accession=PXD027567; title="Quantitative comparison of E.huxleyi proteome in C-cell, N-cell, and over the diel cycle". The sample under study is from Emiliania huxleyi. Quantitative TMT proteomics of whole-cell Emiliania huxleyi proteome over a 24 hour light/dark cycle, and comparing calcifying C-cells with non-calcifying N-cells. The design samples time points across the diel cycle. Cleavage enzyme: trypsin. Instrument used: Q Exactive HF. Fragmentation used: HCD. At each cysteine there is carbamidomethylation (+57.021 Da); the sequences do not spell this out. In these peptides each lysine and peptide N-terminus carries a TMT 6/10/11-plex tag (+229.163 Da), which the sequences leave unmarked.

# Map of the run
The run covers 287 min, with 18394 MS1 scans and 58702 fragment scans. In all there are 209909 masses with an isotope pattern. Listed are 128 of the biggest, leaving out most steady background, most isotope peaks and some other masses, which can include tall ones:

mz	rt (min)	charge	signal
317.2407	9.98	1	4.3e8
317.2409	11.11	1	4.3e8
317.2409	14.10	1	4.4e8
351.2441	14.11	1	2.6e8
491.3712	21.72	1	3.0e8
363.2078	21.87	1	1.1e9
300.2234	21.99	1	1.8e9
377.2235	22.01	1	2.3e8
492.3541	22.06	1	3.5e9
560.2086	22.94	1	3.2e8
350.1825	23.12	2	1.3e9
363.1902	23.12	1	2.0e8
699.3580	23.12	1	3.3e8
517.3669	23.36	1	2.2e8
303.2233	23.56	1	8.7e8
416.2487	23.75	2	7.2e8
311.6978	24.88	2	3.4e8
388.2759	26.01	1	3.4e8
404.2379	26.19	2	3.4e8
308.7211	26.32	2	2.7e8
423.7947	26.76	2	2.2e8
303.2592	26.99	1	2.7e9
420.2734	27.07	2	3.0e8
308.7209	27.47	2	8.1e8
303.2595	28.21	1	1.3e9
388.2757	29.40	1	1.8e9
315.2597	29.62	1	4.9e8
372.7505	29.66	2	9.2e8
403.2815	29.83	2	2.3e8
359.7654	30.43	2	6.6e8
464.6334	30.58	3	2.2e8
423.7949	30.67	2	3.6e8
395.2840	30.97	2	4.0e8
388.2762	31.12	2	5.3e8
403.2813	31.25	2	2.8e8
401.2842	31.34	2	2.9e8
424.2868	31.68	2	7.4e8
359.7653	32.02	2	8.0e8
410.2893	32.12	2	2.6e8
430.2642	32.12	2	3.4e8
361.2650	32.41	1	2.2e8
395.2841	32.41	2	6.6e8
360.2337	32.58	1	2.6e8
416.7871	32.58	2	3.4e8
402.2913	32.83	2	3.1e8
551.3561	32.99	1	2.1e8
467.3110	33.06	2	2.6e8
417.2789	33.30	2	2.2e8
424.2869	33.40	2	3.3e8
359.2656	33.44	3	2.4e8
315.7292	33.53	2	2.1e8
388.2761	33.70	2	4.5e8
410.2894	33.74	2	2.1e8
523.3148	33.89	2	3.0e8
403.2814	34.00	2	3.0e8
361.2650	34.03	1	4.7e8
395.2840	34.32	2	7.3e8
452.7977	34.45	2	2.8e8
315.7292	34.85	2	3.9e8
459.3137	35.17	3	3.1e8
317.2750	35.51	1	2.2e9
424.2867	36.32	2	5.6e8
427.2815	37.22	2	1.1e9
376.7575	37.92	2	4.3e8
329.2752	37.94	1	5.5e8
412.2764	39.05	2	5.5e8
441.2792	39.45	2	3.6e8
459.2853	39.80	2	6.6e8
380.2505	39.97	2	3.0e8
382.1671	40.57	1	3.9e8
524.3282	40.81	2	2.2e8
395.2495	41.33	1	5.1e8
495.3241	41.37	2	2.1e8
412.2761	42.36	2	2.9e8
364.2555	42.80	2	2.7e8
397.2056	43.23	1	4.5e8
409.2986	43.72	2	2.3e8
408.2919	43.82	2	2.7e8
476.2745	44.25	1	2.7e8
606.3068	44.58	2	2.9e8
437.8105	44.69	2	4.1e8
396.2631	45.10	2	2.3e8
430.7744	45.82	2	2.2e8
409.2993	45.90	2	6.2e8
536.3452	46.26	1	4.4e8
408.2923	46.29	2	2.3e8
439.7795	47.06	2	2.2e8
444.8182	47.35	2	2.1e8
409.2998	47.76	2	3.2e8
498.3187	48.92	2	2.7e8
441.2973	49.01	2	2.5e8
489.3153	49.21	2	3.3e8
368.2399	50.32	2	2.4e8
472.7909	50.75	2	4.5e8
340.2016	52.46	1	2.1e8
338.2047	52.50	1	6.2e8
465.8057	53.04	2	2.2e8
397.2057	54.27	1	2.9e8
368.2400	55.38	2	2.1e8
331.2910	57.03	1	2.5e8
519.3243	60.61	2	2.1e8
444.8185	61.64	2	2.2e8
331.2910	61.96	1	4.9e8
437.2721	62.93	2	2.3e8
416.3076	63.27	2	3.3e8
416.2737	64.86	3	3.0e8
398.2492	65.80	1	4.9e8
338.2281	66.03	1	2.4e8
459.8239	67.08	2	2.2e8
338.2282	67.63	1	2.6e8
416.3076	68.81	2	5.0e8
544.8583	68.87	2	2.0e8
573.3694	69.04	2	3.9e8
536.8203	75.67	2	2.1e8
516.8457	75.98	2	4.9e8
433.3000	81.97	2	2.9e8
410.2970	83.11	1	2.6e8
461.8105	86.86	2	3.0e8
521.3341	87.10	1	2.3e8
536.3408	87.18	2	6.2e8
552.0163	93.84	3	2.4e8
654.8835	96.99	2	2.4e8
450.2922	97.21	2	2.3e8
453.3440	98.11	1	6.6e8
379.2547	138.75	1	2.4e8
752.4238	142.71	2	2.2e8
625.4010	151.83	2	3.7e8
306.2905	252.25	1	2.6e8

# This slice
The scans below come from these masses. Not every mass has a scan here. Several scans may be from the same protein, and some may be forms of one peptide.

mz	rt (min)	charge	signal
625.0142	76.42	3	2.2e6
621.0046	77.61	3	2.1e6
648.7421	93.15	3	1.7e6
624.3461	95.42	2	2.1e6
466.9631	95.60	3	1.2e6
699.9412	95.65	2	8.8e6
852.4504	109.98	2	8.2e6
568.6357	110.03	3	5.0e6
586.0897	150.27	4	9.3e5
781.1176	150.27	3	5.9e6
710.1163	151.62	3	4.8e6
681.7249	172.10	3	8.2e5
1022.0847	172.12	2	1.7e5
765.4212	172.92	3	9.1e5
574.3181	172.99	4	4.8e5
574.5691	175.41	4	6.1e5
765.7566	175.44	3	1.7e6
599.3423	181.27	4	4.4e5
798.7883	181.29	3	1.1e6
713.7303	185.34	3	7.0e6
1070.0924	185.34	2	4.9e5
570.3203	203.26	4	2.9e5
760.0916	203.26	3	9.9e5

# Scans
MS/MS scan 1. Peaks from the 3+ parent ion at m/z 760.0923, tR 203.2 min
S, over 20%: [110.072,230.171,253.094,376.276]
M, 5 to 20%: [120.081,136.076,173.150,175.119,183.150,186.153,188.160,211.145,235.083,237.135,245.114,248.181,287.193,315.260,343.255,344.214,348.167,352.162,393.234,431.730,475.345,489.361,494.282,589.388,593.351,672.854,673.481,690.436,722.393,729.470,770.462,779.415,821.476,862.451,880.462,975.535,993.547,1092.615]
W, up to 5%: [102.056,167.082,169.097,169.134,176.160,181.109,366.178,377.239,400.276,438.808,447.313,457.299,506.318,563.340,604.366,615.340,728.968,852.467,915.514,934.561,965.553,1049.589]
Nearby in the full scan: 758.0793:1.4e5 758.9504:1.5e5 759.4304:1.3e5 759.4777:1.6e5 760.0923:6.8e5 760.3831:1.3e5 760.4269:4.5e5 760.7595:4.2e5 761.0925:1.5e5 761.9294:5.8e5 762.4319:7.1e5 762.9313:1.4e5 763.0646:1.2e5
Ion assignments:
376.276  y1 +K
475.345  y2 +V
589.388  y3 +N
690.436  y4 +T
821.476  y5 +M
934.561  y6 +I
1049.589  y7 +D
393.234  b1 +Y
494.282  b2 +T
593.351  b3 +V
722.393  b4 +E
779.415  b5 +G
880.462  b6 +T
993.547  b7 +L
1092.615  b8 +V
615.340  b9++ +H
672.854  b10++ +D
862.451  b6-H2O
975.535  b7-H2O
852.467  a6
965.553  a7
237.135  int. VH
253.094  int. HD
352.162  int. VHD
366.178  int. HDI
102.056  immonium E
110.072  immonium H
136.076  immonium Y
230.171  cleaved tag
Proposed peptide: YTVEGTLVHDIMTNVK
Conf.: firm, 99%
From: Uncharacterized protein (EHUX00137_LOCUS35441, A0A7S3TCX4)

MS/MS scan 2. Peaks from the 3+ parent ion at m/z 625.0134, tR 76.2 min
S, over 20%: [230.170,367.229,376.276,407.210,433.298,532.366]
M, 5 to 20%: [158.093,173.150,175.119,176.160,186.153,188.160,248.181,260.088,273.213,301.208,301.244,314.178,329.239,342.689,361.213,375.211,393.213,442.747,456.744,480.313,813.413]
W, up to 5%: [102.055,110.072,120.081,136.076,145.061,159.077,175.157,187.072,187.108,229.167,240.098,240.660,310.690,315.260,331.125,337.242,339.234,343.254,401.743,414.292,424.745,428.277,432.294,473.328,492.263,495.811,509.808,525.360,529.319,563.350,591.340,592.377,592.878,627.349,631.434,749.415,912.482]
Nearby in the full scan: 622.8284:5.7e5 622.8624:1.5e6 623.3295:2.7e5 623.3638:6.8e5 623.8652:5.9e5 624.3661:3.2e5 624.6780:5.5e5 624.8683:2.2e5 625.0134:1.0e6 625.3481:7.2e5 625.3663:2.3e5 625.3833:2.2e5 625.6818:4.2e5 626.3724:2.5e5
Ion assignments:
376.276  y1 +K
433.298  y2 +G
532.366  y3 +V
631.434  y4 +V
367.229  b1 +H
480.313  b2 +L
240.660  b2++
627.349  b3 +M(+15.99)
314.178  b3++
342.689  b4++ +G
813.413  b5 +E
407.210  b5++
912.482  b6 +V
456.744  b6++
492.263  b7++ +A
563.350  b3-CH4SO
749.415  b5-CH4SO
339.234  a1
145.061  int. SG
159.077  int. AS
187.072  int. GE
260.088  int. SGD
331.125  int. ASGD
102.055  immonium E
110.072  immonium H
230.170  cleaved tag
Proposed peptide: HLM(+15.99)GEVASGDVVGK
Conf.: firm, 99%
From: Uncharacterized protein (EHUX00137_LOCUS35441, A0A7S3TCX4)

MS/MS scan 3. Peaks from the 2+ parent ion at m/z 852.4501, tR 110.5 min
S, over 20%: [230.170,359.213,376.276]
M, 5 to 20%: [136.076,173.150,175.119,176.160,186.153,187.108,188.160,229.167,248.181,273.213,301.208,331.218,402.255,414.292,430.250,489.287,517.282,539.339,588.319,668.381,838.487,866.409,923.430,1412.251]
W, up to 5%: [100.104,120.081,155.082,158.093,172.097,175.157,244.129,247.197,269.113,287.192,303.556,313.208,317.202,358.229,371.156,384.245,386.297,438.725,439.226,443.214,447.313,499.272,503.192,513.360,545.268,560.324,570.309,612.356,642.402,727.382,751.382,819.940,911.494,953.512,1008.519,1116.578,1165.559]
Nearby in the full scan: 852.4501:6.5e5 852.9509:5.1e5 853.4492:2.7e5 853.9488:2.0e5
Ion assignments:
376.276  y1 +K
539.339  y2 +Y
668.381  y3 +E
838.487  y5 +GL
953.512  y6 +D
1116.578  y7 +Y
359.213  b1 +E
430.250  b2 +A
517.282  b3 +S
588.319  b4 +A
751.382  b5 +Y
866.409  b6 +D
923.430  b7 +G
1165.559  b9 +LE
499.272  b3-H2O
570.309  b4-H2O
331.218  a1
402.255  a2
489.287  a3
560.324  a4
136.076  immonium Y
230.170  cleaved tag
Proposed peptide: EASAYDGLEYK
Conf.: firm, 99%
From: Uncharacterized protein (EHUX00137_LOCUS35441, A0A7S3TCX4)

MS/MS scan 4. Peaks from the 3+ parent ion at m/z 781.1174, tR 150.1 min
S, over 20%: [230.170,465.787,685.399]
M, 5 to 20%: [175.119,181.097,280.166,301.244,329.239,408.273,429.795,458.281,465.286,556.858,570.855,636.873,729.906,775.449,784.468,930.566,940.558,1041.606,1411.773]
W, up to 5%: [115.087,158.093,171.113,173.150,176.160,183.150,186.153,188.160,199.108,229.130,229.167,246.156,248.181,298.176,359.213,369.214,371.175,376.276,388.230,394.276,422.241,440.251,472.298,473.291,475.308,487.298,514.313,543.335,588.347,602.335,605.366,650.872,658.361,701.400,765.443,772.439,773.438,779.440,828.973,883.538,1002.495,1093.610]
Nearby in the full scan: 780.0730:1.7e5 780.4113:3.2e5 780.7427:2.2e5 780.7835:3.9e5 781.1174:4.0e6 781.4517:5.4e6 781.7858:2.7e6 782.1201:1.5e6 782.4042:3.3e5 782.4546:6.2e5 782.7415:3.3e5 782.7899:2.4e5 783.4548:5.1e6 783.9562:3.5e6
Ion assignments:
175.119  y1 +R
246.156  y2 +A
388.230  y4 +AA
487.298  y5 +V
588.347  y6 +T
685.399  y7 +P
784.468  y8 +V
883.538  y9 +V
940.558  y10 +G
1041.606  y11 +T
1411.773  y14 +PLC
329.239  b1 +V
458.281  b2 +E
408.273  b3++ +K
930.566  b4 +D
465.787  b4++
514.313  b5++ +P
570.855  b6++ +L
650.872  b7++ +C
701.400  b8++ +T
729.906  b9++ +G
779.440  b10++ +V
828.973  b11++ +V
158.093  y1-NH3
229.130  y2-NH3
301.244  a1
171.113  int. VA
181.097  int. PT-H2O
199.108  int. PT
280.166  int. VPT-H2O
298.176  int. VPT
369.214  int. PTVA
371.175  int. PLC
440.251  int. PTVAA
473.291  int. KD
602.335  int. EKD
230.170  cleaved tag
Proposed peptide: VEKDPLCTGVVPTVAAAR
Conf.: firm, 99%
From: Uncharacterized protein (EHUX00137_LOCUS35441, A0A7S3TCX4)

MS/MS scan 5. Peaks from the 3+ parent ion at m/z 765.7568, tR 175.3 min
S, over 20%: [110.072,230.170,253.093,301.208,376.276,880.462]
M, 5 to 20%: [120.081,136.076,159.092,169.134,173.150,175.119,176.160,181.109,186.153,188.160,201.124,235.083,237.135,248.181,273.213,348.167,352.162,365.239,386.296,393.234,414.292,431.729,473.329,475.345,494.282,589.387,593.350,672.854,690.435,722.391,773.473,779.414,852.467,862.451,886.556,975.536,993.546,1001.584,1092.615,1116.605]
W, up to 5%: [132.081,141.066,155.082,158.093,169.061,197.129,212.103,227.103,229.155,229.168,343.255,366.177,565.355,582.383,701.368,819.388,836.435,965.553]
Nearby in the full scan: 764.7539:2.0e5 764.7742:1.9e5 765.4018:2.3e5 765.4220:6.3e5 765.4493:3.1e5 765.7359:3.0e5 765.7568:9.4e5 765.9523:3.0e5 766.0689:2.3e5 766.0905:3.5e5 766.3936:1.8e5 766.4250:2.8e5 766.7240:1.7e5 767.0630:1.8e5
Ion assignments:
376.276  y1 +K
475.345  y2 +V
589.387  y3 +N
690.435  y4 +T
393.234  b1 +Y
494.282  b2 +T
593.350  b3 +V
722.391  b4 +E
779.414  b5 +G
880.462  b6 +T
993.546  b7 +L
1092.615  b8 +V
672.854  b10++ +HD
773.473  y5-CH4SO
886.556  y6-CH4SO
1001.584  y7-CH4SO
862.451  b6-H2O
975.536  b7-H2O
365.239  a1
565.355  a3
852.467  a6
965.553  a7
201.124  int. TV
237.135  int. VH
253.093  int. HD
352.162  int. VHD
366.177  int. HDI
110.072  immonium H
136.076  immonium Y
230.170  cleaved tag
Proposed peptide: YTVEGTLVHDIM(+15.99)TNVK as its M+1 isotope
Conf.: firm, 99%
From: Uncharacterized protein (EHUX00137_LOCUS35441, A0A7S3TCX4)

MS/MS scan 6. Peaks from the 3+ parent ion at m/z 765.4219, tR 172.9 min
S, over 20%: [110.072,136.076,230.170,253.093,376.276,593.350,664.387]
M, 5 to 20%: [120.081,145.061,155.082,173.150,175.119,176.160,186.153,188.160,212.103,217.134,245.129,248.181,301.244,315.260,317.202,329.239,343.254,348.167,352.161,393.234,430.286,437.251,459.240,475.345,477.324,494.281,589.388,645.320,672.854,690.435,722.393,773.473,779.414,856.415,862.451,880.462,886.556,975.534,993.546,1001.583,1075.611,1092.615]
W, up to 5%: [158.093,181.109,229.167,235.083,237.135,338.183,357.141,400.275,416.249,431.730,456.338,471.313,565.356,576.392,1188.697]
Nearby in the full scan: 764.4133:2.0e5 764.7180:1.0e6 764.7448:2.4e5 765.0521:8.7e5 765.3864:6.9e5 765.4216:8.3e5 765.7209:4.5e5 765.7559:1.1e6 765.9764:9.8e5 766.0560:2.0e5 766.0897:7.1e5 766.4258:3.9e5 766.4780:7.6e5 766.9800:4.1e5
Against scan 1, this peptide measures about 15.99 Da heavier. Recurring here: that scan's b6, b7, b8, b10++, y1, y2, y3 and y4.
Ion assignments:
376.276  y1 +K
475.345  y2 +V
589.388  y3 +N
690.435  y4 +T
393.234  b1 +Y
494.281  b2 +T
593.350  b3 +V
722.393  b4 +E
779.414  b5 +G
880.462  b6 +T
993.546  b7 +L
1092.615  b8 +V
672.854  b10++ +HD
773.473  y5-CH4SO
886.556  y6-CH4SO
1001.583  y7-CH4SO
862.451  b6-H2O
975.534  b7-H2O
565.356  a3
352.161  int. VHD
110.072  immonium H
136.076  immonium Y
230.170  cleaved tag
Proposed peptide: YTVEGTLVHDIM(+15.99)TNVK
Conf.: firm, 99%
From: Uncharacterized protein (EHUX00137_LOCUS35441, A0A7S3TCX4)

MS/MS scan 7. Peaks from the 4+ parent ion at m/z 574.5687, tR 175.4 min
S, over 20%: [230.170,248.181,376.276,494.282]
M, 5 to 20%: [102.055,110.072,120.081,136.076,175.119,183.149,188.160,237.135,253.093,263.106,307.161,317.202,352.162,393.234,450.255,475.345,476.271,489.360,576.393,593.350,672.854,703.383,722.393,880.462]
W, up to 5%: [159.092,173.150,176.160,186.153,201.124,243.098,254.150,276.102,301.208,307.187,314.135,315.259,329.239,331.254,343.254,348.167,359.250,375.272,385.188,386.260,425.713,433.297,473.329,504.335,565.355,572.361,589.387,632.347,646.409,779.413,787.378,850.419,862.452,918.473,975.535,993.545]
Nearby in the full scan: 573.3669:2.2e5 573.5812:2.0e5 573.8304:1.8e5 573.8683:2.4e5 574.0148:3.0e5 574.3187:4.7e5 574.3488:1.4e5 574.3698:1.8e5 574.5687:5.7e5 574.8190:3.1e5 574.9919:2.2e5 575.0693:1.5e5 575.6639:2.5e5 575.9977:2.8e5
Ion assignments:
376.276  y1 +K
475.345  y2 +V
589.387  y3 +N
393.234  b1 +Y
494.282  b2 +T
593.350  b3 +V
722.393  b4 +E
779.413  b5 +G
880.462  b6 +T
993.545  b7 +L
672.854  b10++ +VHD
359.250  y1-NH3
572.361  y3-NH3
476.271  b2-H2O
862.452  b6-H2O
975.535  b7-H2O
565.355  a3
352.162  int. VHD
102.055  immonium E
110.072  immonium H
136.076  immonium Y
230.170  cleaved tag
Proposed peptide: YTVEGTLVHDIM(+15.99)TNVK as its M+1 isotope
Conf.: firm, 99%
From: Uncharacterized protein (EHUX00137_LOCUS35441, A0A7S3TCX4)

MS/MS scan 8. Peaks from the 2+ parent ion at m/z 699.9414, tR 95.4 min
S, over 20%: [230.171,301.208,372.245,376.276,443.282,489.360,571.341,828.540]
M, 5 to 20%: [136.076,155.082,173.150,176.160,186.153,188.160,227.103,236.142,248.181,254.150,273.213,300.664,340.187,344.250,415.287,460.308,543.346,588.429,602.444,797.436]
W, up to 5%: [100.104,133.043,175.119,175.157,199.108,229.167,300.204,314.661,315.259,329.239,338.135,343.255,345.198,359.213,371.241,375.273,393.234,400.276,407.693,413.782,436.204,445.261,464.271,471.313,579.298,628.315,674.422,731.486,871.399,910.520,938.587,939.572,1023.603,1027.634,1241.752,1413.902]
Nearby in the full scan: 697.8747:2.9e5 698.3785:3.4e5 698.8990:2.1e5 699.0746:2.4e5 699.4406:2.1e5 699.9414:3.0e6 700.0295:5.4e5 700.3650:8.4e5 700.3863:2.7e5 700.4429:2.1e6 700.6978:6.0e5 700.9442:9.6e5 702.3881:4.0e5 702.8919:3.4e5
Ion assignments:
376.276  y1 +K
489.360  y2 +L
602.444  y3 +L
731.486  y4 +E
828.540  y5 +P
1027.634  y7 +AQ
301.208  b1 +A
372.245  b2 +A
443.282  b3 +A
571.341  b4 +Q
797.436  b6 +PE
910.520  b7 +L
1023.603  b8 +L
938.587  y6-H2O
939.572  y6-NH3
273.213  a1
344.250  a2
415.287  a3
543.346  a4
199.108  int. PE-CO
227.103  int. PE
340.187  int. PEL
230.171  cleaved tag
Proposed peptide: AAAQPELLK
Conf.: firm, 99%
From: Uncharacterized protein (EHUX00137_LOCUS35441, A0A7S3TCX4)

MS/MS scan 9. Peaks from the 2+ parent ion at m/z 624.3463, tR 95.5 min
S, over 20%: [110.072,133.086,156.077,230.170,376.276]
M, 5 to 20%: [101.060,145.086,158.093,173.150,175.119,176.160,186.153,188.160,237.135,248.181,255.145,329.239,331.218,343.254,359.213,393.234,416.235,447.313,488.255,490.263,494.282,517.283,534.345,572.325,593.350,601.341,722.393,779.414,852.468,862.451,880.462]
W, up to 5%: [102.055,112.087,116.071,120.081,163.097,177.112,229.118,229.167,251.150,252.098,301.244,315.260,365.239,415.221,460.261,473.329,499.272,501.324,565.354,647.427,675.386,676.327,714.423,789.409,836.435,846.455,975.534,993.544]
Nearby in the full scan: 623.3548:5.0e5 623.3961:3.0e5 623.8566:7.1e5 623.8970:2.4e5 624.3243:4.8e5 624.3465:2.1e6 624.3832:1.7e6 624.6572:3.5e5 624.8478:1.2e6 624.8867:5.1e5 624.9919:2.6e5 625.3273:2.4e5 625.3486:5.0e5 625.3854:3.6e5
Relative to scan 1, the neutral mass is about 1030.58 Da lighter. Shared peaks include that scan's b1, b2, b3, b4, b5, b6 and b7.
Ion assignments:
156.077  y1 +H
255.145  y2 +V
393.234  b1 +Y
494.282  b2 +T
593.350  b3 +V
722.393  b4 +E
779.414  b5 +G
880.462  b6 +T
993.544  b7 +L
237.135  y2-H2O
862.451  b6-H2O
975.534  b7-H2O
365.239  a1
565.354  a3
852.468  a6
102.055  immonium E
110.072  immonium H
230.170  cleaved tag
Proposed peptide: YTVEGTLVH
Conf.: firm, 99%
From: Uncharacterized protein (EHUX00137_LOCUS35441, A0A7S3TCX4)

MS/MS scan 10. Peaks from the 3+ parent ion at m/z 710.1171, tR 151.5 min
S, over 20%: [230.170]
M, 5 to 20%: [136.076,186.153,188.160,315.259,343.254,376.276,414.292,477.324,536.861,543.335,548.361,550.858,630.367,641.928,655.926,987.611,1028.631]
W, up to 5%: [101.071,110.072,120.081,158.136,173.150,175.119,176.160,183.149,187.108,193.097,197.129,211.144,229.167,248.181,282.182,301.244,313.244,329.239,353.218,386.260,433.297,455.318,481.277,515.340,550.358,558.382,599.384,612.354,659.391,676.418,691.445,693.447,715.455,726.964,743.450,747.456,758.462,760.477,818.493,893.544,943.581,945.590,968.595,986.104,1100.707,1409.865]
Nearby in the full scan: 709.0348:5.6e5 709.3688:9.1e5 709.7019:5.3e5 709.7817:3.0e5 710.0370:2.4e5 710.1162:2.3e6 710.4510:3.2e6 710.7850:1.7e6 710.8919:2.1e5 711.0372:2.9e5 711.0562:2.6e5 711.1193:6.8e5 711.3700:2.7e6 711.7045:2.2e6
Ion assignments:
376.276  y1 +K
477.324  y2 +T
548.361  y3 +A
676.418  y4 +Q
747.456  y5 +A
818.493  y6 +A
1028.631  y8 +PI
693.447  y9++ +K
893.544  y13++
343.254  b1 +L
414.292  b2 +A
543.335  b3 +E
630.367  b4 +S
743.450  b5 +L
1100.707  b6 +K
550.858  b6++
599.384  b7++ +P
655.926  b8++ +I
691.445  b9++ +A
726.964  b10++ +A
659.391  y4-NH3
612.354  b4-H2O
315.259  a1
515.340  a3
715.455  a5
183.149  int. PI-CO
211.144  int. PI
282.182  int. PIA
353.218  int. PIAA
455.318  int. KP
481.277  int. PIAAQ
558.382  int. SLK
101.071  immonium Q
230.170  cleaved tag
Proposed peptide: LAESLKPIAAQATK
Conf.: firm, 99%
From: Uncharacterized protein (EHUX00137_LOCUS35441, A0A7S3TCX4)

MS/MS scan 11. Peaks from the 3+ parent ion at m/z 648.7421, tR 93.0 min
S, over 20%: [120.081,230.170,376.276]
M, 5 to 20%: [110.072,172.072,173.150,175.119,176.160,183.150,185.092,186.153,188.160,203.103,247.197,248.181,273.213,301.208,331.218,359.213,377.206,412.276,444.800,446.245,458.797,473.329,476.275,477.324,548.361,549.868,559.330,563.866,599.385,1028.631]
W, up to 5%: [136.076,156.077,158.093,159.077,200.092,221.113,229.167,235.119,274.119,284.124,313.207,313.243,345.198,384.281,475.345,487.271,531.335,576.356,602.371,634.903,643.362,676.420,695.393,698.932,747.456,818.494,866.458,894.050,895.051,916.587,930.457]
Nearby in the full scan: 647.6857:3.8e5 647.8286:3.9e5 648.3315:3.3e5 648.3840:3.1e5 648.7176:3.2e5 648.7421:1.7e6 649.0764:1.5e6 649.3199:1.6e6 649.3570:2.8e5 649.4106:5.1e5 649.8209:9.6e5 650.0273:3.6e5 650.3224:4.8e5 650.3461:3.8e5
Relative to scan 10, the neutral mass is about 184.12 Da lighter. Recurring here: that scan's y1, y2, y3, y4, y5, y6 and y8. Shifted by that mass, divided by the ion's charge: that scan's b3 to 359.213 (b1 here), b4 to 446.245 (b2 here), b5 to 559.330 (b3 here), b6 to 916.587 (b4 here), b6++ to 458.797 (b4++ here).
Ion assignments:
376.276  y1 +K
477.324  y2 +T
548.361  y3 +A
676.420  y4 +Q
747.456  y5 +A
818.494  y6 +A
1028.631  y8 +PI
359.213  b1 +E
446.245  b2 +S
559.330  b3 +L
916.587  b4 +K
458.797  b4++
563.866  b6++ +PI
599.385  b7++ +A
634.903  b8++ +A
698.932  b9++ +Q
331.218  a1
531.335  a3
230.170  cleaved tag
Proposed peptide: ESLKPIAAQATK
Conf.: firm, 99%
From: Uncharacterized protein (EHUX00137_LOCUS35441, A0A7S3TCX4)

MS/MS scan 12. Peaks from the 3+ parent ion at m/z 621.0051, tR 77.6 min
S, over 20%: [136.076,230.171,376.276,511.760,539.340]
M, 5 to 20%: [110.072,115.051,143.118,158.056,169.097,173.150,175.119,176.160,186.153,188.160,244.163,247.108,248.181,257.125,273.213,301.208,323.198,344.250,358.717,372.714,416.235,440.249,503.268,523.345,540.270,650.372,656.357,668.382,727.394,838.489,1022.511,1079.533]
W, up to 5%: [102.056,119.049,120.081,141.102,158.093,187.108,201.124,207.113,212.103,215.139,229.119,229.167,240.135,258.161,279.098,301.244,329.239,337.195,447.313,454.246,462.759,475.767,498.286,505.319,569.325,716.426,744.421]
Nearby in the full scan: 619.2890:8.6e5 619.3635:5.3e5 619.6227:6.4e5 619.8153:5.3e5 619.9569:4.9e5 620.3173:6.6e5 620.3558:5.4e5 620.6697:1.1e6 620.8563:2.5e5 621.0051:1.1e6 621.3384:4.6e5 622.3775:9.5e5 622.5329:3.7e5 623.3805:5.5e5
Ion assignments:
376.276  y1 +K
539.340  y2 +Y
668.382  y3 +E
838.489  y5 +GL
258.161  b2++ +RE
337.195  b4++ +AS
744.421  b5 +A
372.714  b5++
454.246  b6++ +Y
1022.511  b7 +D
511.760  b7++
1079.533  b8 +G
540.270  b8++
650.372  y3-H2O
498.286  b2-NH3
569.325  b3-NH3
656.357  b4-NH3
727.394  b5-NH3
716.426  a5
279.098  int. YD
102.056  immonium E
136.076  immonium Y
230.171  cleaved tag
Proposed peptide: REASAYDGLEYK as its M+1 isotope
Conf.: firm, 99%
From: Uncharacterized protein (EHUX00137_LOCUS35441, A0A7S3TCX4)

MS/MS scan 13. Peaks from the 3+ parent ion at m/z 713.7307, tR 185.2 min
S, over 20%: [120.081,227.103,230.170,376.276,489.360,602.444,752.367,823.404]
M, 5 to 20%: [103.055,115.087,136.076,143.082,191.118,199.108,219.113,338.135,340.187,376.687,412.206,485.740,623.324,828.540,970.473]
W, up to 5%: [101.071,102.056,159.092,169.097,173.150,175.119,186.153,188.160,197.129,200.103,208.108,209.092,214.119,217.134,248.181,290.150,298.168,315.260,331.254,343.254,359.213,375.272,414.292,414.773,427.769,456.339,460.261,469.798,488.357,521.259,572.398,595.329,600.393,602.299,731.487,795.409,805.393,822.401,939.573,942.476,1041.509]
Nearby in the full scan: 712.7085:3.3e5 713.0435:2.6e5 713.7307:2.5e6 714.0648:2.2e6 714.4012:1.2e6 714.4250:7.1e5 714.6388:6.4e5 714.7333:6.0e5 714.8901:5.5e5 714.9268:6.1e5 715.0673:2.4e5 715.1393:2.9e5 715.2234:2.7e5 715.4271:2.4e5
Compared with scan 8, this peptide measures about 740.30 Da heavier. Recurring here: scan 8's y1, y2, y3, y4 and y5. Shifted by that mass: that scan's b1 to 1041.509 (b7 here).
Ion assignments:
376.276  y1 +K
489.360  y2 +L
602.444  y3 +L
731.487  y4 +E
828.540  y5 +P
414.773  y5++
359.213  b1 +E
460.261  b2 +T
623.324  b3 +Y
752.367  b4 +E
823.404  b5 +A
970.473  b6 +F
1041.509  b7 +A
939.573  y6-NH3
469.798  y6-H2O++
805.393  b5-H2O
595.329  a3
795.409  a5
942.476  a6
115.087  int. AA-CO
143.082  int. AA
191.118  int. AF-CO
199.108  int. PE-CO
200.103  int. AQ
209.092  int. PE-H2O
214.119  int. AAA
219.113  int. AF
227.103  int. PE
290.150  int. AFA
340.187  int. PEL
101.071  immonium Q
102.056  immonium E
120.081  immonium F
136.076  immonium Y
230.170  cleaved tag
Proposed peptide: ETYEAFAAAQPELLK
Conf.: firm, 99%
From: Uncharacterized protein (EHUX00137_LOCUS35441, A0A7S3TCX4)

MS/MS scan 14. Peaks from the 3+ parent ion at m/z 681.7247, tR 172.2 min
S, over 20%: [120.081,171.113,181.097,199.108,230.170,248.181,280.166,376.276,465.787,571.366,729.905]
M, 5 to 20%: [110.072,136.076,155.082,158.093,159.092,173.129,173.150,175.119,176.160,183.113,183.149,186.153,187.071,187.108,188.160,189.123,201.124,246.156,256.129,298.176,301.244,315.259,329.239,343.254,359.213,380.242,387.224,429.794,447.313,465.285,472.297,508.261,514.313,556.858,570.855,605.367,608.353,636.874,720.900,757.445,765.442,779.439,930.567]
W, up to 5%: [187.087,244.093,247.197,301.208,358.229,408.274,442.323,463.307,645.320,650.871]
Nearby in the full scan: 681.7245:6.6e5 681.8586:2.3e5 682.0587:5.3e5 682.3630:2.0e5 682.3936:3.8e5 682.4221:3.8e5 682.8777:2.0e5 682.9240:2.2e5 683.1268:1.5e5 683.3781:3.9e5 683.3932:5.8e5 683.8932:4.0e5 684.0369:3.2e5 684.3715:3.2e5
Relative to scan 4, the neutral mass is about 298.18 Da lighter. Shared peaks include that scan's b3++, b4, b4++, b5++, b6++, b7++, b9++ and b10++. Moved by the same mass: scan 4's y5 to 189.123 (y2 here), y7 to 387.224 (y4 here).
Ion assignments:
189.123  y2 +VA
387.224  y4 +PT
329.239  b1 +V
408.274  b3++ +EK
930.567  b4 +D
465.787  b4++
514.313  b5++ +P
570.855  b6++ +L
650.871  b7++ +C
729.905  b9++ +TG
779.439  b10++ +V
171.113  y2-H2O
720.900  b9-H2O++
301.244  a1
280.166  int. VPT-H2O
298.176  int. VPT
230.170  cleaved tag
Proposed peptide: VEKDPLCTGVVPTVA
Conf.: firm, 99%
From: Uncharacterized protein (EHUX00137_LOCUS35441, A0A7S3TCX4)

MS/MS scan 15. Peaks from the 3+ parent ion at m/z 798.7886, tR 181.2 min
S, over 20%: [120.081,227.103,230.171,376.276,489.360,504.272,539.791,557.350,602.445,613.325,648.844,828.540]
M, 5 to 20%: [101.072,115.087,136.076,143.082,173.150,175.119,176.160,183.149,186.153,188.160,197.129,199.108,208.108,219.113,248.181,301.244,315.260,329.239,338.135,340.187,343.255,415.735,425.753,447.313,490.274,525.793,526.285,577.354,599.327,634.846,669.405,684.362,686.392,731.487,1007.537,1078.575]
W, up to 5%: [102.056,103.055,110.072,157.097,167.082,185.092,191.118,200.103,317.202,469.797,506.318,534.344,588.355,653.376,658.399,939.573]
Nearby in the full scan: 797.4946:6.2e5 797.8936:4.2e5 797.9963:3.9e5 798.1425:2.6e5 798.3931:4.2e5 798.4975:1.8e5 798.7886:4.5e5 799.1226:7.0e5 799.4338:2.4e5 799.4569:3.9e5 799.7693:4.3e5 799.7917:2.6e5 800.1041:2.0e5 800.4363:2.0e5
Against scan 13, the neutral mass is about 255.17 Da heavier. Shared peaks include that scan's y1, y2, y3, y4 and y5. Moved by the same mass: scan 13's b4 to 1007.537 (b6 here), b5 to 1078.575 (b7 here).
Ion assignments:
376.276  y1 +K
489.360  y2 +L
602.445  y3 +L
731.487  y4 +E
828.540  y5 +P
329.239  b1 +V
1007.537  b6
504.272  b6++
1078.575  b7 +A
539.791  b7++
613.325  b8++ +F
648.844  b9++ +A
684.362  b10++ +A
939.573  y6-NH3
469.797  y6-H2O++
301.244  a1
115.087  int. AA-CO
143.082  int. AA
191.118  int. AF-CO
199.108  int. PE-CO
200.103  int. AQ
219.113  int. AF
227.103  int. PE
340.187  int. PEL
101.072  immonium Q
102.056  immonium E
120.081  immonium F
136.076  immonium Y
230.171  cleaved tag
Proposed peptide: VRETYEAFAAAQPELLK
Conf.: firm, 99%
From: Uncharacterized protein (EHUX00137_LOCUS35441, A0A7S3TCX4)

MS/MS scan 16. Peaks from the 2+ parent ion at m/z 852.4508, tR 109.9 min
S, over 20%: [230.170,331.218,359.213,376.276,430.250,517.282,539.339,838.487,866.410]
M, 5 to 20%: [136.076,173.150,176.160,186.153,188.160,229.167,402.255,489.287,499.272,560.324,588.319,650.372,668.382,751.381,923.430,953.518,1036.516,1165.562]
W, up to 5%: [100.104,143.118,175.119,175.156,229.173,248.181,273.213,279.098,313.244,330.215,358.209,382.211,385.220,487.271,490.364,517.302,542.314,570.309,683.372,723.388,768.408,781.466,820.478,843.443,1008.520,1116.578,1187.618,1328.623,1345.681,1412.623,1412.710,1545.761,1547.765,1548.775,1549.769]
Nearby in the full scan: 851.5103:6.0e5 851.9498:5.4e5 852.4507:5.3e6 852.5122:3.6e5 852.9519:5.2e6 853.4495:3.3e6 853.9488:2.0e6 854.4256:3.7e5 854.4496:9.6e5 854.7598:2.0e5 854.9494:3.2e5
Same precursor as scan 3. Recurring here: that scan's b7, b9, y1, y2, y3, y5, y6 and y7.
Ion assignments:
376.276  y1 +K
539.339  y2 +Y
668.382  y3 +E
781.466  y4 +L
838.487  y5 +G
953.518  y6 +D
1116.578  y7 +Y
1187.618  y8 +A
1345.681  y10 +AS
359.213  b1 +E
430.250  b2 +A
517.282  b3 +S
588.319  b4 +A
751.381  b5 +Y
866.410  b6 +D
923.430  b7 +G
1036.516  b8 +L
1165.562  b9 +E
1328.623  b10 +Y
650.372  y3-H2O
820.478  y5-H2O
499.272  b3-H2O
570.309  b4-H2O
331.218  a1
402.255  a2
489.287  a3
560.324  a4
723.388  a5
1008.520  a8
843.443  precursor-H2O++
279.098  int. YD
136.076  immonium Y
230.170  cleaved tag
Proposed peptide: EASAYDGLEYK
Conf.: firm, 99%
From: Uncharacterized protein (EHUX00137_LOCUS35441, A0A7S3TCX4)

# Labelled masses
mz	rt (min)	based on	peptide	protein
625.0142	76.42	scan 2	HLM(+15.99)GEVASGDVVGK	Uncharacterized protein (A0A7S3TCX4)
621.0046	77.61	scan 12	REASAYDGLEYK as its M+1 isotope	Uncharacterized protein (A0A7S3TCX4)
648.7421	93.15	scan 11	ESLKPIAAQATK	Uncharacterized protein (A0A7S3TCX4)
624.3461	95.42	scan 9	YTVEGTLVH	Uncharacterized protein (A0A7S3TCX4)
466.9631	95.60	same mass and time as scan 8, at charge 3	AAAQPELLK	Uncharacterized protein (A0A7S3TCX4)
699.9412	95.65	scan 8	AAAQPELLK	Uncharacterized protein (A0A7S3TCX4)
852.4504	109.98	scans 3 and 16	EASAYDGLEYK	Uncharacterized protein (A0A7S3TCX4)
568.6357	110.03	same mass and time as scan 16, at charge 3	EASAYDGLEYK	Uncharacterized protein (A0A7S3TCX4)
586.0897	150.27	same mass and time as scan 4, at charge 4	VEKDPLCTGVVPTVAAAR	Uncharacterized protein (A0A7S3TCX4)
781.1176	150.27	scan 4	VEKDPLCTGVVPTVAAAR	Uncharacterized protein (A0A7S3TCX4)
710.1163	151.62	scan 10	LAESLKPIAAQATK	Uncharacterized protein (A0A7S3TCX4)
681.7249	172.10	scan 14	VEKDPLCTGVVPTVA	Uncharacterized protein (A0A7S3TCX4)
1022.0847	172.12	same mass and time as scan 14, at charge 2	VEKDPLCTGVVPTVA	Uncharacterized protein (A0A7S3TCX4)
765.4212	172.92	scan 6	YTVEGTLVHDIM(+15.99)TNVK	Uncharacterized protein (A0A7S3TCX4)
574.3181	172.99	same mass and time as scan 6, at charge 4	YTVEGTLVHDIM(+15.99)TNVK	Uncharacterized protein (A0A7S3TCX4)
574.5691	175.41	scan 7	YTVEGTLVHDIM(+15.99)TNVK as its M+1 isotope	Uncharacterized protein (A0A7S3TCX4)
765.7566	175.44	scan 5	YTVEGTLVHDIM(+15.99)TNVK as its M+1 isotope	Uncharacterized protein (A0A7S3TCX4)
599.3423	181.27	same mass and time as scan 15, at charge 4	VRETYEAFAAAQPELLK	Uncharacterized protein (A0A7S3TCX4)
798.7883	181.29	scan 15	VRETYEAFAAAQPELLK	Uncharacterized protein (A0A7S3TCX4)
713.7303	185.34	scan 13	ETYEAFAAAQPELLK	Uncharacterized protein (A0A7S3TCX4)
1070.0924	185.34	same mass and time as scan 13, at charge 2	ETYEAFAAAQPELLK	Uncharacterized protein (A0A7S3TCX4)
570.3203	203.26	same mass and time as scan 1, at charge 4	YTVEGTLVHDIMTNVK	Uncharacterized protein (A0A7S3TCX4)
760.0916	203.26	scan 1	YTVEGTLVHDIMTNVK	Uncharacterized protein (A0A7S3TCX4)

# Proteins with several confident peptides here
- Scans 1, 2, 3, 4, 5, 6, 7, 8, 9, 10, 11, 12, 13, 14, 15 and 16: 12 peptides of Uncharacterized protein (EHUX00137_LOCUS35441, A0A7S3TCX4). These scans cover residues 121-134, 149-179, 185-202, 209-224 and 229-240 of its 313 residues.